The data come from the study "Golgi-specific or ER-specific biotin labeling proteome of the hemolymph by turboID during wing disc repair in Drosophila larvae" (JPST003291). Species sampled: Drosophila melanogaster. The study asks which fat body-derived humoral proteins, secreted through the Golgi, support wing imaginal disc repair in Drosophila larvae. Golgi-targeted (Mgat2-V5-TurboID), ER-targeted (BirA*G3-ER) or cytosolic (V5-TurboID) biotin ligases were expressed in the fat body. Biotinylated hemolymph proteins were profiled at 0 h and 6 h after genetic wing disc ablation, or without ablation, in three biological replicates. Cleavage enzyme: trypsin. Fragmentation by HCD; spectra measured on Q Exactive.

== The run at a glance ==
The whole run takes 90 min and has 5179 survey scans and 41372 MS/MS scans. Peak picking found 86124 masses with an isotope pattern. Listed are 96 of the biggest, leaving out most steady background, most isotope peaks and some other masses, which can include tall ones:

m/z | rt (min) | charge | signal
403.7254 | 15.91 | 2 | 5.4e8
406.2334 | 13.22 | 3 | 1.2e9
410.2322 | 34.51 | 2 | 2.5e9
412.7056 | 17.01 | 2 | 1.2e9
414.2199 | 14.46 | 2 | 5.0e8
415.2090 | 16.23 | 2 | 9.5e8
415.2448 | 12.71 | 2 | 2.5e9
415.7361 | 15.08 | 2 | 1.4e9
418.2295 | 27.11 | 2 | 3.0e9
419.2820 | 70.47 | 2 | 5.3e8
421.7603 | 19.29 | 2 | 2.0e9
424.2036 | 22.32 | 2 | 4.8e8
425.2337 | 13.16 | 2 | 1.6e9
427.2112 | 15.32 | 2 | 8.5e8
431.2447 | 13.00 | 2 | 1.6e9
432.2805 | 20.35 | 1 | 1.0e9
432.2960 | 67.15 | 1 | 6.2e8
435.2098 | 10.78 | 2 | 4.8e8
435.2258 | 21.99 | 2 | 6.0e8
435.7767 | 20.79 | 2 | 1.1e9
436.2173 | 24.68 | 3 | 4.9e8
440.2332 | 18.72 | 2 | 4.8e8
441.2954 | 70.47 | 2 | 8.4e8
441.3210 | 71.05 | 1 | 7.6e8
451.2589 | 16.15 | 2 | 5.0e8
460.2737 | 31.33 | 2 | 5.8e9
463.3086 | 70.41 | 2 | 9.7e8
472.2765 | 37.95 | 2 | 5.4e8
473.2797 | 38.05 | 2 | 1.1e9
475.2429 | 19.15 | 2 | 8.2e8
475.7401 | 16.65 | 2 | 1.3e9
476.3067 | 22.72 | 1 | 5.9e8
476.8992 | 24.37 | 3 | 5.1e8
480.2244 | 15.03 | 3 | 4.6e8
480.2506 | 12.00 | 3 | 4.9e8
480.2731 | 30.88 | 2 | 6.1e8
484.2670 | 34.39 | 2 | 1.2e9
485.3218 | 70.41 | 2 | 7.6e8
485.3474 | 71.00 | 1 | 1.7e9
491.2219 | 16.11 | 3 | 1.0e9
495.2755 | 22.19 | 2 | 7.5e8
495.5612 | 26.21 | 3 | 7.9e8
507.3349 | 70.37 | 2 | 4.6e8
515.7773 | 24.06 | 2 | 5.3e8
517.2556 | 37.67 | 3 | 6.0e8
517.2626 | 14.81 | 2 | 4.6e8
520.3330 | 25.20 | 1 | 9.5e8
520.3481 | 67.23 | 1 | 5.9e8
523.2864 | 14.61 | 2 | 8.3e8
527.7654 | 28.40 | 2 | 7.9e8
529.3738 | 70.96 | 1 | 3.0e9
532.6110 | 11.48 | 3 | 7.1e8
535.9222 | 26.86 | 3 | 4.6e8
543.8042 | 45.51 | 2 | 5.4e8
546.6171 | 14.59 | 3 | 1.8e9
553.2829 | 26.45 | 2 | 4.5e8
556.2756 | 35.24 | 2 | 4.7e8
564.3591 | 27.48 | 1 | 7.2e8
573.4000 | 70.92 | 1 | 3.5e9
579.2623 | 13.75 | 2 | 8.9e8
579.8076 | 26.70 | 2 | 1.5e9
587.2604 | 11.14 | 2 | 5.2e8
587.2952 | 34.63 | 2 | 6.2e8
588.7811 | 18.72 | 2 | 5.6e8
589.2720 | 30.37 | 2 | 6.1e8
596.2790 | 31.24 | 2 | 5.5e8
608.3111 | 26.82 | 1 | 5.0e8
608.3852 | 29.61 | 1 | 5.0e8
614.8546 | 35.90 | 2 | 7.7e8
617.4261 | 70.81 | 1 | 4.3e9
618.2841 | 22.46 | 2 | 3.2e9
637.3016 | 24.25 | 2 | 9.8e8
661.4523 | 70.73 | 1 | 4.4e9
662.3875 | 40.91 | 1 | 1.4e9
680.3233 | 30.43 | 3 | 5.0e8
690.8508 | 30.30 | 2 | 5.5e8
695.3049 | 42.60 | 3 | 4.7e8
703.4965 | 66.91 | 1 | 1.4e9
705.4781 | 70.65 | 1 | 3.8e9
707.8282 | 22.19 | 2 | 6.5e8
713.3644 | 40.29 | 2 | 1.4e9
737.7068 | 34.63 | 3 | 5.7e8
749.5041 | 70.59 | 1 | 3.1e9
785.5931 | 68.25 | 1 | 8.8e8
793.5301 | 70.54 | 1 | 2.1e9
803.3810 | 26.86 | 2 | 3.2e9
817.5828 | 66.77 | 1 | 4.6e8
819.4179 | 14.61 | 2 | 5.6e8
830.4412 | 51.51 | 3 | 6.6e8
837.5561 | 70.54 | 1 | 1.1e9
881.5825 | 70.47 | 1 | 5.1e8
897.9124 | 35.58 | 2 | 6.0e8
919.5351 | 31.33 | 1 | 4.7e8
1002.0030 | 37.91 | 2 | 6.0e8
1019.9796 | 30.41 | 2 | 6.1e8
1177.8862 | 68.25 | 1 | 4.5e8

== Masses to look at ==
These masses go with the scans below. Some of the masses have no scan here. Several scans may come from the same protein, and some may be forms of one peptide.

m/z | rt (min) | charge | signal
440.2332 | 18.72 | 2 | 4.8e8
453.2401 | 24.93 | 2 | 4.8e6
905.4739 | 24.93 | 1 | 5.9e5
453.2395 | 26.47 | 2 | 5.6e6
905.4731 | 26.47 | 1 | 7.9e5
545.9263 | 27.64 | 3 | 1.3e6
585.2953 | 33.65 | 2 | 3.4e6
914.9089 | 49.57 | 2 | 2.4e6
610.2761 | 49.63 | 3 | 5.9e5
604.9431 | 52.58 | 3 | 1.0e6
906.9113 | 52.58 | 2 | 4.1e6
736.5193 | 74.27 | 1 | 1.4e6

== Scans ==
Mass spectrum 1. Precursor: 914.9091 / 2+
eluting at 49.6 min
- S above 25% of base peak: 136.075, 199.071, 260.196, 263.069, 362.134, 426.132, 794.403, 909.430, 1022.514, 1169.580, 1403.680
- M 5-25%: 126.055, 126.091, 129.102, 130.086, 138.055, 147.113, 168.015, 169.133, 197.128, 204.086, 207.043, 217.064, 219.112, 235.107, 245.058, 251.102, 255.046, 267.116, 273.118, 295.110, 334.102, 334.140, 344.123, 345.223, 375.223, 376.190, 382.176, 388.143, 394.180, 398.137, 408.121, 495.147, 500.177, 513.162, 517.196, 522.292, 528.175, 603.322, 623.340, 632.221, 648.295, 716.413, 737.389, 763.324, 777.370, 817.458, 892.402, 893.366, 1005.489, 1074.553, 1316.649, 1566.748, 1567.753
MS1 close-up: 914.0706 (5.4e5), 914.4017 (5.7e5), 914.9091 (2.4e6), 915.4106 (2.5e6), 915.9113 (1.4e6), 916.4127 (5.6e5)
Identified fragments: 147.113: y1 +K, 260.196: y2 +L, 375.223: y3 +D, 522.292: y4 +F, 623.340: y5 +T, 794.403: y7 +GN, 909.430: y8 +D, 1022.514: y9 +L, 1169.580: y10 +F, 1316.649: y11 +F, 1403.680: y12 +S, 1566.748: y13 +Y, 263.069: b2 +M[+15.9949]D, 426.132: b3 +Y, 513.162: b4 +S, 129.102: y1-H2O, 130.086: y1-NH3, 777.370: y7-NH3, 892.402: y8-NH3, 1005.489: y9-NH3, 199.071: b2-CH4SO, 245.058: b2-H2O, 362.134: b3-CH4SO, 408.121: b3-H2O, 398.137: a3, 235.107: SF internal, 251.102: YS internal, 273.118: GNT internal, 382.176: SFF internal, 388.143: DGNT internal, 136.075: immonium Y, 1567.753: y13 13C
Rank 1: M[+15.9949]DYSFFLDGNTFDLK 0.99
Source protein: Larval serum protein 1 beta chain (Lsp1beta, P11996)

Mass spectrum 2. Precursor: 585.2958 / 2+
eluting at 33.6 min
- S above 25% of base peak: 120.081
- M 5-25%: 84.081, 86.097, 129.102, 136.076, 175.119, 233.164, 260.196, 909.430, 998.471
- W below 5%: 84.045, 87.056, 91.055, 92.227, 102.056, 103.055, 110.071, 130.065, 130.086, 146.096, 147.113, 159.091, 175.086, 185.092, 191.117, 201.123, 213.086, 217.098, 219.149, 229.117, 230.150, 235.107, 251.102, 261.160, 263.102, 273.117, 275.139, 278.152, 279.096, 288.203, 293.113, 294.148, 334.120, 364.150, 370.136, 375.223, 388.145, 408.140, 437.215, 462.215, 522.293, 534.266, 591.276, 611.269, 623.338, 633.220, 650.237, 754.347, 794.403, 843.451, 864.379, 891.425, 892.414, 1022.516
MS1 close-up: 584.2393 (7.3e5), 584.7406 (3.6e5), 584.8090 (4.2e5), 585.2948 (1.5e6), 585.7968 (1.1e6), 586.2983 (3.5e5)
Against scan 1, this peptide measures about 659.23 Da lighter. The peaks in common include scan 1's y1, y2, y3, y4, y5, y7, y8 and y9.
Identified fragments: 147.113: y1 +K, 260.196: y2 +L, 375.223: y3 +D, 522.293: y4 +F, 623.338: y5 +T, 794.403: y7 +GN, 909.430: y8 +D, 1022.516: y9 +L, 261.160: b2 +FL, 129.102: y1-H2O, 130.086: y1-NH3, 891.425: y8-H2O, 233.164: a2, 201.123: LD-CO internal, 229.117: LD internal, 235.107: FD-CO internal, 263.102: FD internal, 273.117: GNT internal, 364.150: TFD internal, 388.145: DGNT internal, 84.081: immonium K-NH3, 86.097: immonium L/I, 87.056: immonium N, 120.081: immonium F
Rank 1: FLDGNTFDLK 0.99
Source protein: Larval serum protein 1 beta chain (Lsp1beta, P11996)

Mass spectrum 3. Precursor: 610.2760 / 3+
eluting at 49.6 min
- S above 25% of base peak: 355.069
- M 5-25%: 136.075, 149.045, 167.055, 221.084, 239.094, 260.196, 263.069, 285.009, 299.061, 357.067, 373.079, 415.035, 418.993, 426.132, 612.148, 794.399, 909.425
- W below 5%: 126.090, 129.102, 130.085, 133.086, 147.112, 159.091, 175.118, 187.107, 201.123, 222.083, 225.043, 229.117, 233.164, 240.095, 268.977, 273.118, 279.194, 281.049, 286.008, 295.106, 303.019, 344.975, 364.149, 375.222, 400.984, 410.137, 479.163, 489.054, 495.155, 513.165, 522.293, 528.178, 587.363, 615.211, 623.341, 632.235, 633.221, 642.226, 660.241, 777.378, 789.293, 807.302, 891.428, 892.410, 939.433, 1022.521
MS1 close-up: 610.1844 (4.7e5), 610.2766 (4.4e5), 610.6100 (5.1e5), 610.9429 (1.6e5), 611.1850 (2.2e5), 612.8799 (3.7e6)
The same neutral mass as scan 1, at another charge and at about the same time. The peaks in common include that scan's y1, y2, y3, y4, y5, y7, y8 and y9.
Identified fragments: 147.112: y1 +K, 260.196: y2 +L, 375.222: y3 +D, 522.293: y4 +F, 623.341: y5 +T, 794.399: y7 +GN, 909.425: y8 +D, 1022.521: y9 +L, 263.069: b2 +M[+15.9949]D, 426.132: b3 +Y, 513.165: b4 +S, 660.241: b5 +F, 807.302: b6 +F, 129.102: y1-H2O, 130.085: y1-NH3, 777.378: y7-NH3, 891.428: y8-H2O, 892.410: y8-NH3, 495.155: b4-H2O, 642.226: b5-H2O, 789.293: b6-H2O, 632.235: a5, 273.118: GNT internal, 364.149: TFD internal, 136.075: immonium Y
Rank 1: M[+15.9949]DYSFFLDGNTFDLK 0.99
Source protein: Larval serum protein 1 beta chain (Lsp1beta, P11996)

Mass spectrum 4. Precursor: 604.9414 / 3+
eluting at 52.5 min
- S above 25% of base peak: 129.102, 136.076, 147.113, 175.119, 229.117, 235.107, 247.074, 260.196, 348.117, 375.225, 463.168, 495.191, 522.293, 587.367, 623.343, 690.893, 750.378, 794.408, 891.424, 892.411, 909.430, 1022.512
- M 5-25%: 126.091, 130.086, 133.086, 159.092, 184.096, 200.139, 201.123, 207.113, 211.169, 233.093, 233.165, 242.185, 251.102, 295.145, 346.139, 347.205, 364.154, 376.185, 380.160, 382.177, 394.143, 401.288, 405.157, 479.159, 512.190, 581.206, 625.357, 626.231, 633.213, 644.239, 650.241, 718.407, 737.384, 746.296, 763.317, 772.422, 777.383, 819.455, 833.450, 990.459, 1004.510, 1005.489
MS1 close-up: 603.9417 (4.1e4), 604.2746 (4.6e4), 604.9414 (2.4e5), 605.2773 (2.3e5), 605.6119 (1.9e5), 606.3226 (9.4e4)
Compared with scan 1, this peptide measures about 16.00 Da lighter. Recurring here: scan 1's y1, y2, y3, y4, y5, y7, y8 and y9. Moved by the same mass: scan 1's b2 to 247.074.
Identified fragments: 147.113: y1 +K, 260.196: y2 +L, 375.225: y3 +D, 522.293: y4 +F, 623.343: y5 +T, 737.384: y6 +N, 794.408: y7 +G, 909.430: y8 +D, 1022.512: y9 +L, 247.074: b2 +MD, 644.239: b5 +YSF, 129.102: y1-H2O, 130.086: y1-NH3, 242.185: y2-H2O, 777.383: y7-NH3, 891.424: y8-H2O, 892.411: y8-NH3, 1004.510: y9-H2O, 1005.489: y9-NH3, 479.159: b4-H2O, 626.231: b5-H2O, 201.123: LD-CO internal, 207.113: SF-CO internal, 229.117: LD internal, 233.093: YS-H2O internal, 235.107: SF internal, 251.102: YS internal, 295.145: FF internal, 376.185: FLD internal, 382.177: SFF internal, 136.076: immonium Y
Rank 1: MDYSFFLDGNTFDLK 0.99
Source protein: Larval serum protein 1 beta chain (Lsp1beta, P11996)

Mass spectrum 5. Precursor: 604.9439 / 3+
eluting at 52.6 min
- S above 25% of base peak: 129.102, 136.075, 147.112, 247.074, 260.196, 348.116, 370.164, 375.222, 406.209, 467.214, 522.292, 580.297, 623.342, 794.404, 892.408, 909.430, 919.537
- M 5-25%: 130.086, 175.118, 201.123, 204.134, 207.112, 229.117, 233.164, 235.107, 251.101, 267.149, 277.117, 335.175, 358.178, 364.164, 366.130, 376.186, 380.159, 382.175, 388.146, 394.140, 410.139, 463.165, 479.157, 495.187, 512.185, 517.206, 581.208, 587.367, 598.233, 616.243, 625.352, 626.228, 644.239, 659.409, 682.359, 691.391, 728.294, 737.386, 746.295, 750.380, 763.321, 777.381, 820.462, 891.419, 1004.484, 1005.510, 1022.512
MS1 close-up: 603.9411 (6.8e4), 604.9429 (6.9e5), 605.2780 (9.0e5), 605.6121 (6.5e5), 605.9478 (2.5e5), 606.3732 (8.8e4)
The same precursor as scan 4 and at about the same time. The peaks in common include that scan's y2, y3, y4, y5, y6, y7, y8 and y9.
Identified fragments: 147.112: y1 +K, 260.196: y2 +L, 375.222: y3 +D, 522.292: y4 +F, 623.342: y5 +T, 737.386: y6 +N, 794.404: y7 +G, 909.430: y8 +D, 1022.512: y9 +L, 247.074: b2 +MD, 410.139: b3 +Y, 644.239: b5 +SF, 129.102: y1-H2O, 130.086: y1-NH3, 777.381: y7-NH3, 891.419: y8-H2O, 892.408: y8-NH3, 479.157: b4-H2O, 626.228: b5-H2O, 616.243: a5, 201.123: LD-CO internal, 207.112: SF-CO internal, 229.117: LD internal, 235.107: SF internal, 251.101: YS internal, 348.116: DYS-H2O internal, 364.164: SFF-H2O internal, 366.130: DYS internal, 376.186: FLD internal, 382.175: SFF internal, 388.146: DGNT internal, 136.075: immonium Y
Rank 1: MDYSFFLDGNTFDLK 0.99
Source protein: Larval serum protein 1 beta chain (Lsp1beta, P11996)

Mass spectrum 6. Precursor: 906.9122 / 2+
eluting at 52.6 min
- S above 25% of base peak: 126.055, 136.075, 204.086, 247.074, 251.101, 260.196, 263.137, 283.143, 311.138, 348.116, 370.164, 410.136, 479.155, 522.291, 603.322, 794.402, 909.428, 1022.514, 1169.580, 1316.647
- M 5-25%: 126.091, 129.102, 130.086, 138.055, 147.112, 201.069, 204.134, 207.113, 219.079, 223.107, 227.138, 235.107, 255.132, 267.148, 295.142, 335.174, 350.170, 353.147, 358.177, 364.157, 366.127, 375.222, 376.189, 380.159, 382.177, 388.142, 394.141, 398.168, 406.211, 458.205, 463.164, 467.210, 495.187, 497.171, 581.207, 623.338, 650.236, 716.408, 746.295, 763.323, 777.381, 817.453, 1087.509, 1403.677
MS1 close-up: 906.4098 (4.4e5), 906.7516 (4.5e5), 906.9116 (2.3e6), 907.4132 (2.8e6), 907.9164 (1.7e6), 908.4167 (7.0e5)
The same neutral mass as scan 5, in a different charge state and at about the same time. Recurring here: that scan's y1, y2, y3, y4, y5, y7, y8 and y9.
Identified fragments: 147.112: y1 +K, 260.196: y2 +L, 375.222: y3 +D, 522.291: y4 +F, 623.338: y5 +T, 794.402: y7 +GN, 909.428: y8 +D, 1022.514: y9 +L, 1169.580: y10 +F, 1316.647: y11 +F, 1403.677: y12 +S, 247.074: b2 +MD, 410.136: b3 +Y, 497.171: b4 +S, 129.102: y1-H2O, 130.086: y1-NH3, 777.381: y7-NH3, 479.155: b4-H2O, 219.079: a2, 207.113: SF-CO internal, 223.107: YS-CO internal, 235.107: SF internal, 251.101: YS internal, 267.148: FF-CO internal, 295.142: FF internal, 348.116: DYS-H2O internal, 366.127: DYS internal, 380.159: YSF-H2O internal, 382.177: SFF internal, 388.142: DGNT internal, 398.168: YSF internal, 136.075: immonium Y
Rank 1: MDYSFFLDGNTFDLK 0.99
Source protein: Larval serum protein 1 beta chain (Lsp1beta, P11996)

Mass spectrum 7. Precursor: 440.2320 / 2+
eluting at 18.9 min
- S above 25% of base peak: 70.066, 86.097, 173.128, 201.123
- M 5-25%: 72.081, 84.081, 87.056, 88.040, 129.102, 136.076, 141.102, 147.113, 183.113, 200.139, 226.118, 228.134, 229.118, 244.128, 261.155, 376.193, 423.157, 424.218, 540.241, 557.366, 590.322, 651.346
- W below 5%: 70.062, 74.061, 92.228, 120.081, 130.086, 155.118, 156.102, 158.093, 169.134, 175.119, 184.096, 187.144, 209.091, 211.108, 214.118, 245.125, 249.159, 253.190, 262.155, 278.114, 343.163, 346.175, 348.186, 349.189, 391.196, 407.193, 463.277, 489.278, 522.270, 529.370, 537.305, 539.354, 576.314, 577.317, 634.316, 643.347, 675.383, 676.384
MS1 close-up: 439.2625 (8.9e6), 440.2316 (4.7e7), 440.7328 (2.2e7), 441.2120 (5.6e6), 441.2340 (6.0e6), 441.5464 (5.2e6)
Identified fragments: 147.113: y1 +K, 261.155: y2 +N, 424.218: y3 +Y, 537.305: y4 +L, 651.346: y5 +N, 229.118: b2 +DL, 343.163: b3 +N, 129.102: y1-H2O, 130.086: y1-NH3, 244.128: y2-NH3, 407.193: y3-NH3, 634.316: y5-NH3, 211.108: b2-H2O, 88.040: a1, 201.123: a2, 200.139: LN-CO internal, 228.134: LN internal, 278.114: YN internal, 391.196: NLY internal, 84.081: immonium K-NH3, 86.097: immonium L/I, 87.056: immonium N, 136.076: immonium Y
Rank 1: DLNLYNK 0.80
Source protein: Larval serum protein 1 beta chain (Lsp1beta, P11996), if the peptide is right

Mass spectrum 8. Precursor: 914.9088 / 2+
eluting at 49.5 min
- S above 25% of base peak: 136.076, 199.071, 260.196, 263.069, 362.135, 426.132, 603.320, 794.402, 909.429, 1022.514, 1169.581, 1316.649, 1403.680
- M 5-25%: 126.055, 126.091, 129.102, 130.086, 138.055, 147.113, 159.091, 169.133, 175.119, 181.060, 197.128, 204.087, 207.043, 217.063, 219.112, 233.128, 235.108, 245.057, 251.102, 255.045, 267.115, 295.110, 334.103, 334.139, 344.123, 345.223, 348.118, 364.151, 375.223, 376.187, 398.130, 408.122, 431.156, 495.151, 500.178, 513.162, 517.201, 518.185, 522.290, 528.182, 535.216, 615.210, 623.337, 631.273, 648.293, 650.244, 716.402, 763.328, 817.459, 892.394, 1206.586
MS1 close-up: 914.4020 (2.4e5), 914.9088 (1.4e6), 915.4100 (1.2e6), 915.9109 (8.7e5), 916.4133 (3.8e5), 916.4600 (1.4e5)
The same precursor as scan 1 and at about the same time. Recurring here: that scan's y4, y5, y7, y8, y9, y10, y11 and y12.
Identified fragments: 147.113: y1 +K, 260.196: y2 +L, 375.223: y3 +D, 522.290: y4 +F, 623.337: y5 +T, 794.402: y7 +GN, 909.429: y8 +D, 1022.514: y9 +L, 1169.581: y10 +F, 1316.649: y11 +F, 1403.680: y12 +S, 263.069: b2 +M[+15.9949]D, 426.132: b3 +Y, 513.162: b4 +S, 129.102: y1-H2O, 130.086: y1-NH3, 199.071: b2-CH4SO, 245.057: b2-H2O, 362.135: b3-CH4SO, 408.122: b3-H2O, 495.151: b4-H2O, 235.108: SF internal, 251.102: YS internal, 364.151: TFD internal, 376.187: FLD internal, 136.076: immonium Y
Rank 1: M[+15.9949]DYSFFLDGNTFDLK 0.99
Source protein: Larval serum protein 1 beta chain (Lsp1beta, P11996)

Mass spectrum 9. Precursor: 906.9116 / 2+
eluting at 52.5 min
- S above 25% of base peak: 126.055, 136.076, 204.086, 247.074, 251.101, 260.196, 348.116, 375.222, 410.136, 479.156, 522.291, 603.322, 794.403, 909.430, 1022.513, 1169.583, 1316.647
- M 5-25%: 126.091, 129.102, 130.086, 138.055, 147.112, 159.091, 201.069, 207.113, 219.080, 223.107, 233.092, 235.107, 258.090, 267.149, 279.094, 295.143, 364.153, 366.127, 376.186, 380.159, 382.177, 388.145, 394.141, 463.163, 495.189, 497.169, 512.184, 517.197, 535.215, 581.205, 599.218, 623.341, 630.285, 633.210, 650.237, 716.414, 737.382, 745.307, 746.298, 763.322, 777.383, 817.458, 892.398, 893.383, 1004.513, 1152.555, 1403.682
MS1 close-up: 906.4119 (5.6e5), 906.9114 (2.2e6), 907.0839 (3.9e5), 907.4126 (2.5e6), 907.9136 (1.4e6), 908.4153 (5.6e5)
The same precursor as scan 6 and at about the same time. The peaks in common include scan 6's y4, y5, y7, y8, y9, y10, y11 and y12.
Identified fragments: 147.112: y1 +K, 260.196: y2 +L, 375.222: y3 +D, 522.291: y4 +F, 623.341: y5 +T, 737.382: y6 +N, 794.403: y7 +G, 909.430: y8 +D, 1022.513: y9 +L, 1169.583: y10 +F, 1316.647: y11 +F, 1403.682: y12 +S, 247.074: b2 +MD, 410.136: b3 +Y, 497.169: b4 +S, 129.102: y1-H2O, 130.086: y1-NH3, 777.383: y7-NH3, 892.398: y8-NH3, 1152.555: y10-NH3, 479.156: b4-H2O, 219.080: a2, 207.113: SF-CO internal, 223.107: YS-CO internal, 233.092: YS-H2O internal, 235.107: SF internal, 251.101: YS internal, 267.149: FF-CO internal, 295.143: FF internal, 348.116: DYS-H2O internal, 364.153: TFD internal, 366.127: DYS internal, 376.186: FLD internal, 382.177: SFF internal, 388.145: DGNT internal, 136.076: immonium Y
Rank 1: MDYSFFLDGNTFDLK 0.99
Source protein: Larval serum protein 1 beta chain (Lsp1beta, P11996)

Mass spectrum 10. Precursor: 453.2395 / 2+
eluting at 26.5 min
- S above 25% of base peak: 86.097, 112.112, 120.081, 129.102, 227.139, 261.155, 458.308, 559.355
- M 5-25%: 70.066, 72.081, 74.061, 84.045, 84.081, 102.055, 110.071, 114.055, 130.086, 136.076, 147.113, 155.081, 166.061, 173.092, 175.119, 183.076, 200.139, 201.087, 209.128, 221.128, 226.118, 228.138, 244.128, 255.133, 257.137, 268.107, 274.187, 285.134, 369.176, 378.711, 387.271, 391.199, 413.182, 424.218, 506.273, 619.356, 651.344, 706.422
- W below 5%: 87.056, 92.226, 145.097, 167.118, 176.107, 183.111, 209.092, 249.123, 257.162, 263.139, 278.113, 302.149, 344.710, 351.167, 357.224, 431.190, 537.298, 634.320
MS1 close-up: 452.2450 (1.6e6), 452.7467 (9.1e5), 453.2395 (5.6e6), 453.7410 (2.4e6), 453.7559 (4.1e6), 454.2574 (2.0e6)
Identified fragments: 147.113: y1 +K, 261.155: y2 +N, 424.218: y3 +Y, 537.298: y4 +L, 651.344: y5 +N, 255.133: b2 +[+26.0157]-DL, 369.176: b3 +N, 129.102: y1-H2O, 130.086: y1-NH3, 244.128: y2-NH3, 634.320: y5-NH3, 351.167: b3-H2O, 114.055: a1, 227.139: a2, 391.199: NLY internal, 84.081: immonium K-NH3, 86.097: immonium L/I, 87.056: immonium N, 136.076: immonium Y
Rank 1: [+26.0157]-DLNLYNK 0.85
Source protein: Larval serum protein 1 beta chain (Lsp1beta, P11996)

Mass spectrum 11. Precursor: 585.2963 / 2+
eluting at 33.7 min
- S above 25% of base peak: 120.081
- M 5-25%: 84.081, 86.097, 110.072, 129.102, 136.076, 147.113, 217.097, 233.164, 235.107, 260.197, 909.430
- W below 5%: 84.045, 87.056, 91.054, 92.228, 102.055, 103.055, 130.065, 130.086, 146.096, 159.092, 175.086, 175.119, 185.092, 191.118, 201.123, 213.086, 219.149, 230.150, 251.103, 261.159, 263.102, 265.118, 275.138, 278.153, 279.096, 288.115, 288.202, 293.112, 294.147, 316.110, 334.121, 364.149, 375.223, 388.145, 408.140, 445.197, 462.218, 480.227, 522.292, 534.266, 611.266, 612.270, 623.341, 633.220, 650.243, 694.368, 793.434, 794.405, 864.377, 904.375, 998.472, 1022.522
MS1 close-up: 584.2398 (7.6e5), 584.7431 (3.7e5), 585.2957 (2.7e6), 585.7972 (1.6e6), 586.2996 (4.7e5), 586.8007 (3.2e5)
The same precursor as scan 2 and at about the same time. Recurring here: that scan's y1, y2, y3, y4, y5, y7, y8 and y9.
Identified fragments: 147.113: y1 +K, 260.197: y2 +L, 375.223: y3 +D, 522.292: y4 +F, 623.341: y5 +T, 794.405: y7 +GN, 909.430: y8 +D, 1022.522: y9 +L, 261.159: b2 +FL, 129.102: y1-H2O, 130.086: y1-NH3, 233.164: a2, 235.107: FD-CO internal, 263.102: FD internal, 364.149: TFD internal, 388.145: DGNT internal, 84.081: immonium K-NH3, 86.097: immonium L/I, 87.056: immonium N, 120.081: immonium F
Rank 1: FLDGNTFDLK 0.98
Source protein: Larval serum protein 1 beta chain (Lsp1beta, P11996)

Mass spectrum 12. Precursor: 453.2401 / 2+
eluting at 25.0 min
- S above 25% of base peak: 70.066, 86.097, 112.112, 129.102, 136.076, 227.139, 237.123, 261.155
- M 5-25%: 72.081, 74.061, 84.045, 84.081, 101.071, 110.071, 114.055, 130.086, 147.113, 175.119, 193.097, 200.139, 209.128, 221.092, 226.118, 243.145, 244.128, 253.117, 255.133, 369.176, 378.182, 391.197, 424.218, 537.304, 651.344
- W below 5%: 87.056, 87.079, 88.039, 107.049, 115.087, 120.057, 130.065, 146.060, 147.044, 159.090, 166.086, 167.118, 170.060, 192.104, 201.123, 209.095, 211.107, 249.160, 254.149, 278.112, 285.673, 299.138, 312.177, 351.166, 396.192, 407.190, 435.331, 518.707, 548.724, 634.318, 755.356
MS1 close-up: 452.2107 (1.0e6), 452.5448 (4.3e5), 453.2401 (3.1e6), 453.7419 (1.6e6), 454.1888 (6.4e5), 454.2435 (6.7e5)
Same precursor as scan 10. The peaks in common include scan 10's b2, b3, y1, y2, y3, y4 and y5.
Identified fragments: 147.113: y1 +K, 261.155: y2 +N, 424.218: y3 +Y, 537.304: y4 +L, 651.344: y5 +N, 255.133: b2 +[+26.0157]-DL, 369.176: b3 +N, 129.102: y1-H2O, 130.086: y1-NH3, 243.145: y2-H2O, 244.128: y2-NH3, 407.190: y3-NH3, 634.318: y5-NH3, 237.123: b2-H2O, 351.166: b3-H2O, 114.055: a1, 227.139: a2, 278.112: YN internal, 391.197: NLY internal, 84.081: immonium K-NH3, 86.097: immonium L/I, 87.056: immonium N, 88.039: immonium D, 136.076: immonium Y
Rank 1: [+26.0157]-DLNLYNK 0.85
Source protein: Larval serum protein 1 beta chain (Lsp1beta, P11996)

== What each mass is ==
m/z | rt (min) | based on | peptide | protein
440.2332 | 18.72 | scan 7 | DLNLYNK (uncertain) | Lsp1beta, if the peptide is right
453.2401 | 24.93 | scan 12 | [+26.0157]-DLNLYNK | Lsp1beta
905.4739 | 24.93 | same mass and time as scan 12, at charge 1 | [+26.0157]-DLNLYNK | Lsp1beta
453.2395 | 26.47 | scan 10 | [+26.0157]-DLNLYNK | Lsp1beta
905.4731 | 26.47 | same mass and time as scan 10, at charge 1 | [+26.0157]-DLNLYNK | Lsp1beta
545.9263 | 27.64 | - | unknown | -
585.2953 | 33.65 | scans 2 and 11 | FLDGNTFDLK | Lsp1beta
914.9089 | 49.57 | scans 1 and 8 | M[+15.9949]DYSFFLDGNTFDLK | Lsp1beta
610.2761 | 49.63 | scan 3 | M[+15.9949]DYSFFLDGNTFDLK | Lsp1beta
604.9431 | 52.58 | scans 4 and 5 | MDYSFFLDGNTFDLK | Lsp1beta
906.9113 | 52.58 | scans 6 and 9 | MDYSFFLDGNTFDLK | Lsp1beta
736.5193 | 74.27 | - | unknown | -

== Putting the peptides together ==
- Scans 1, 2, 3, 4, 5, 6, 8, 9, 10, 11 and 12: 3 peptides of Larval serum protein 1 beta chain (Lsp1beta, P11996). These scans cover residues 277-283 and 305-319 of its 789 residues. Scan 7 may belong here too.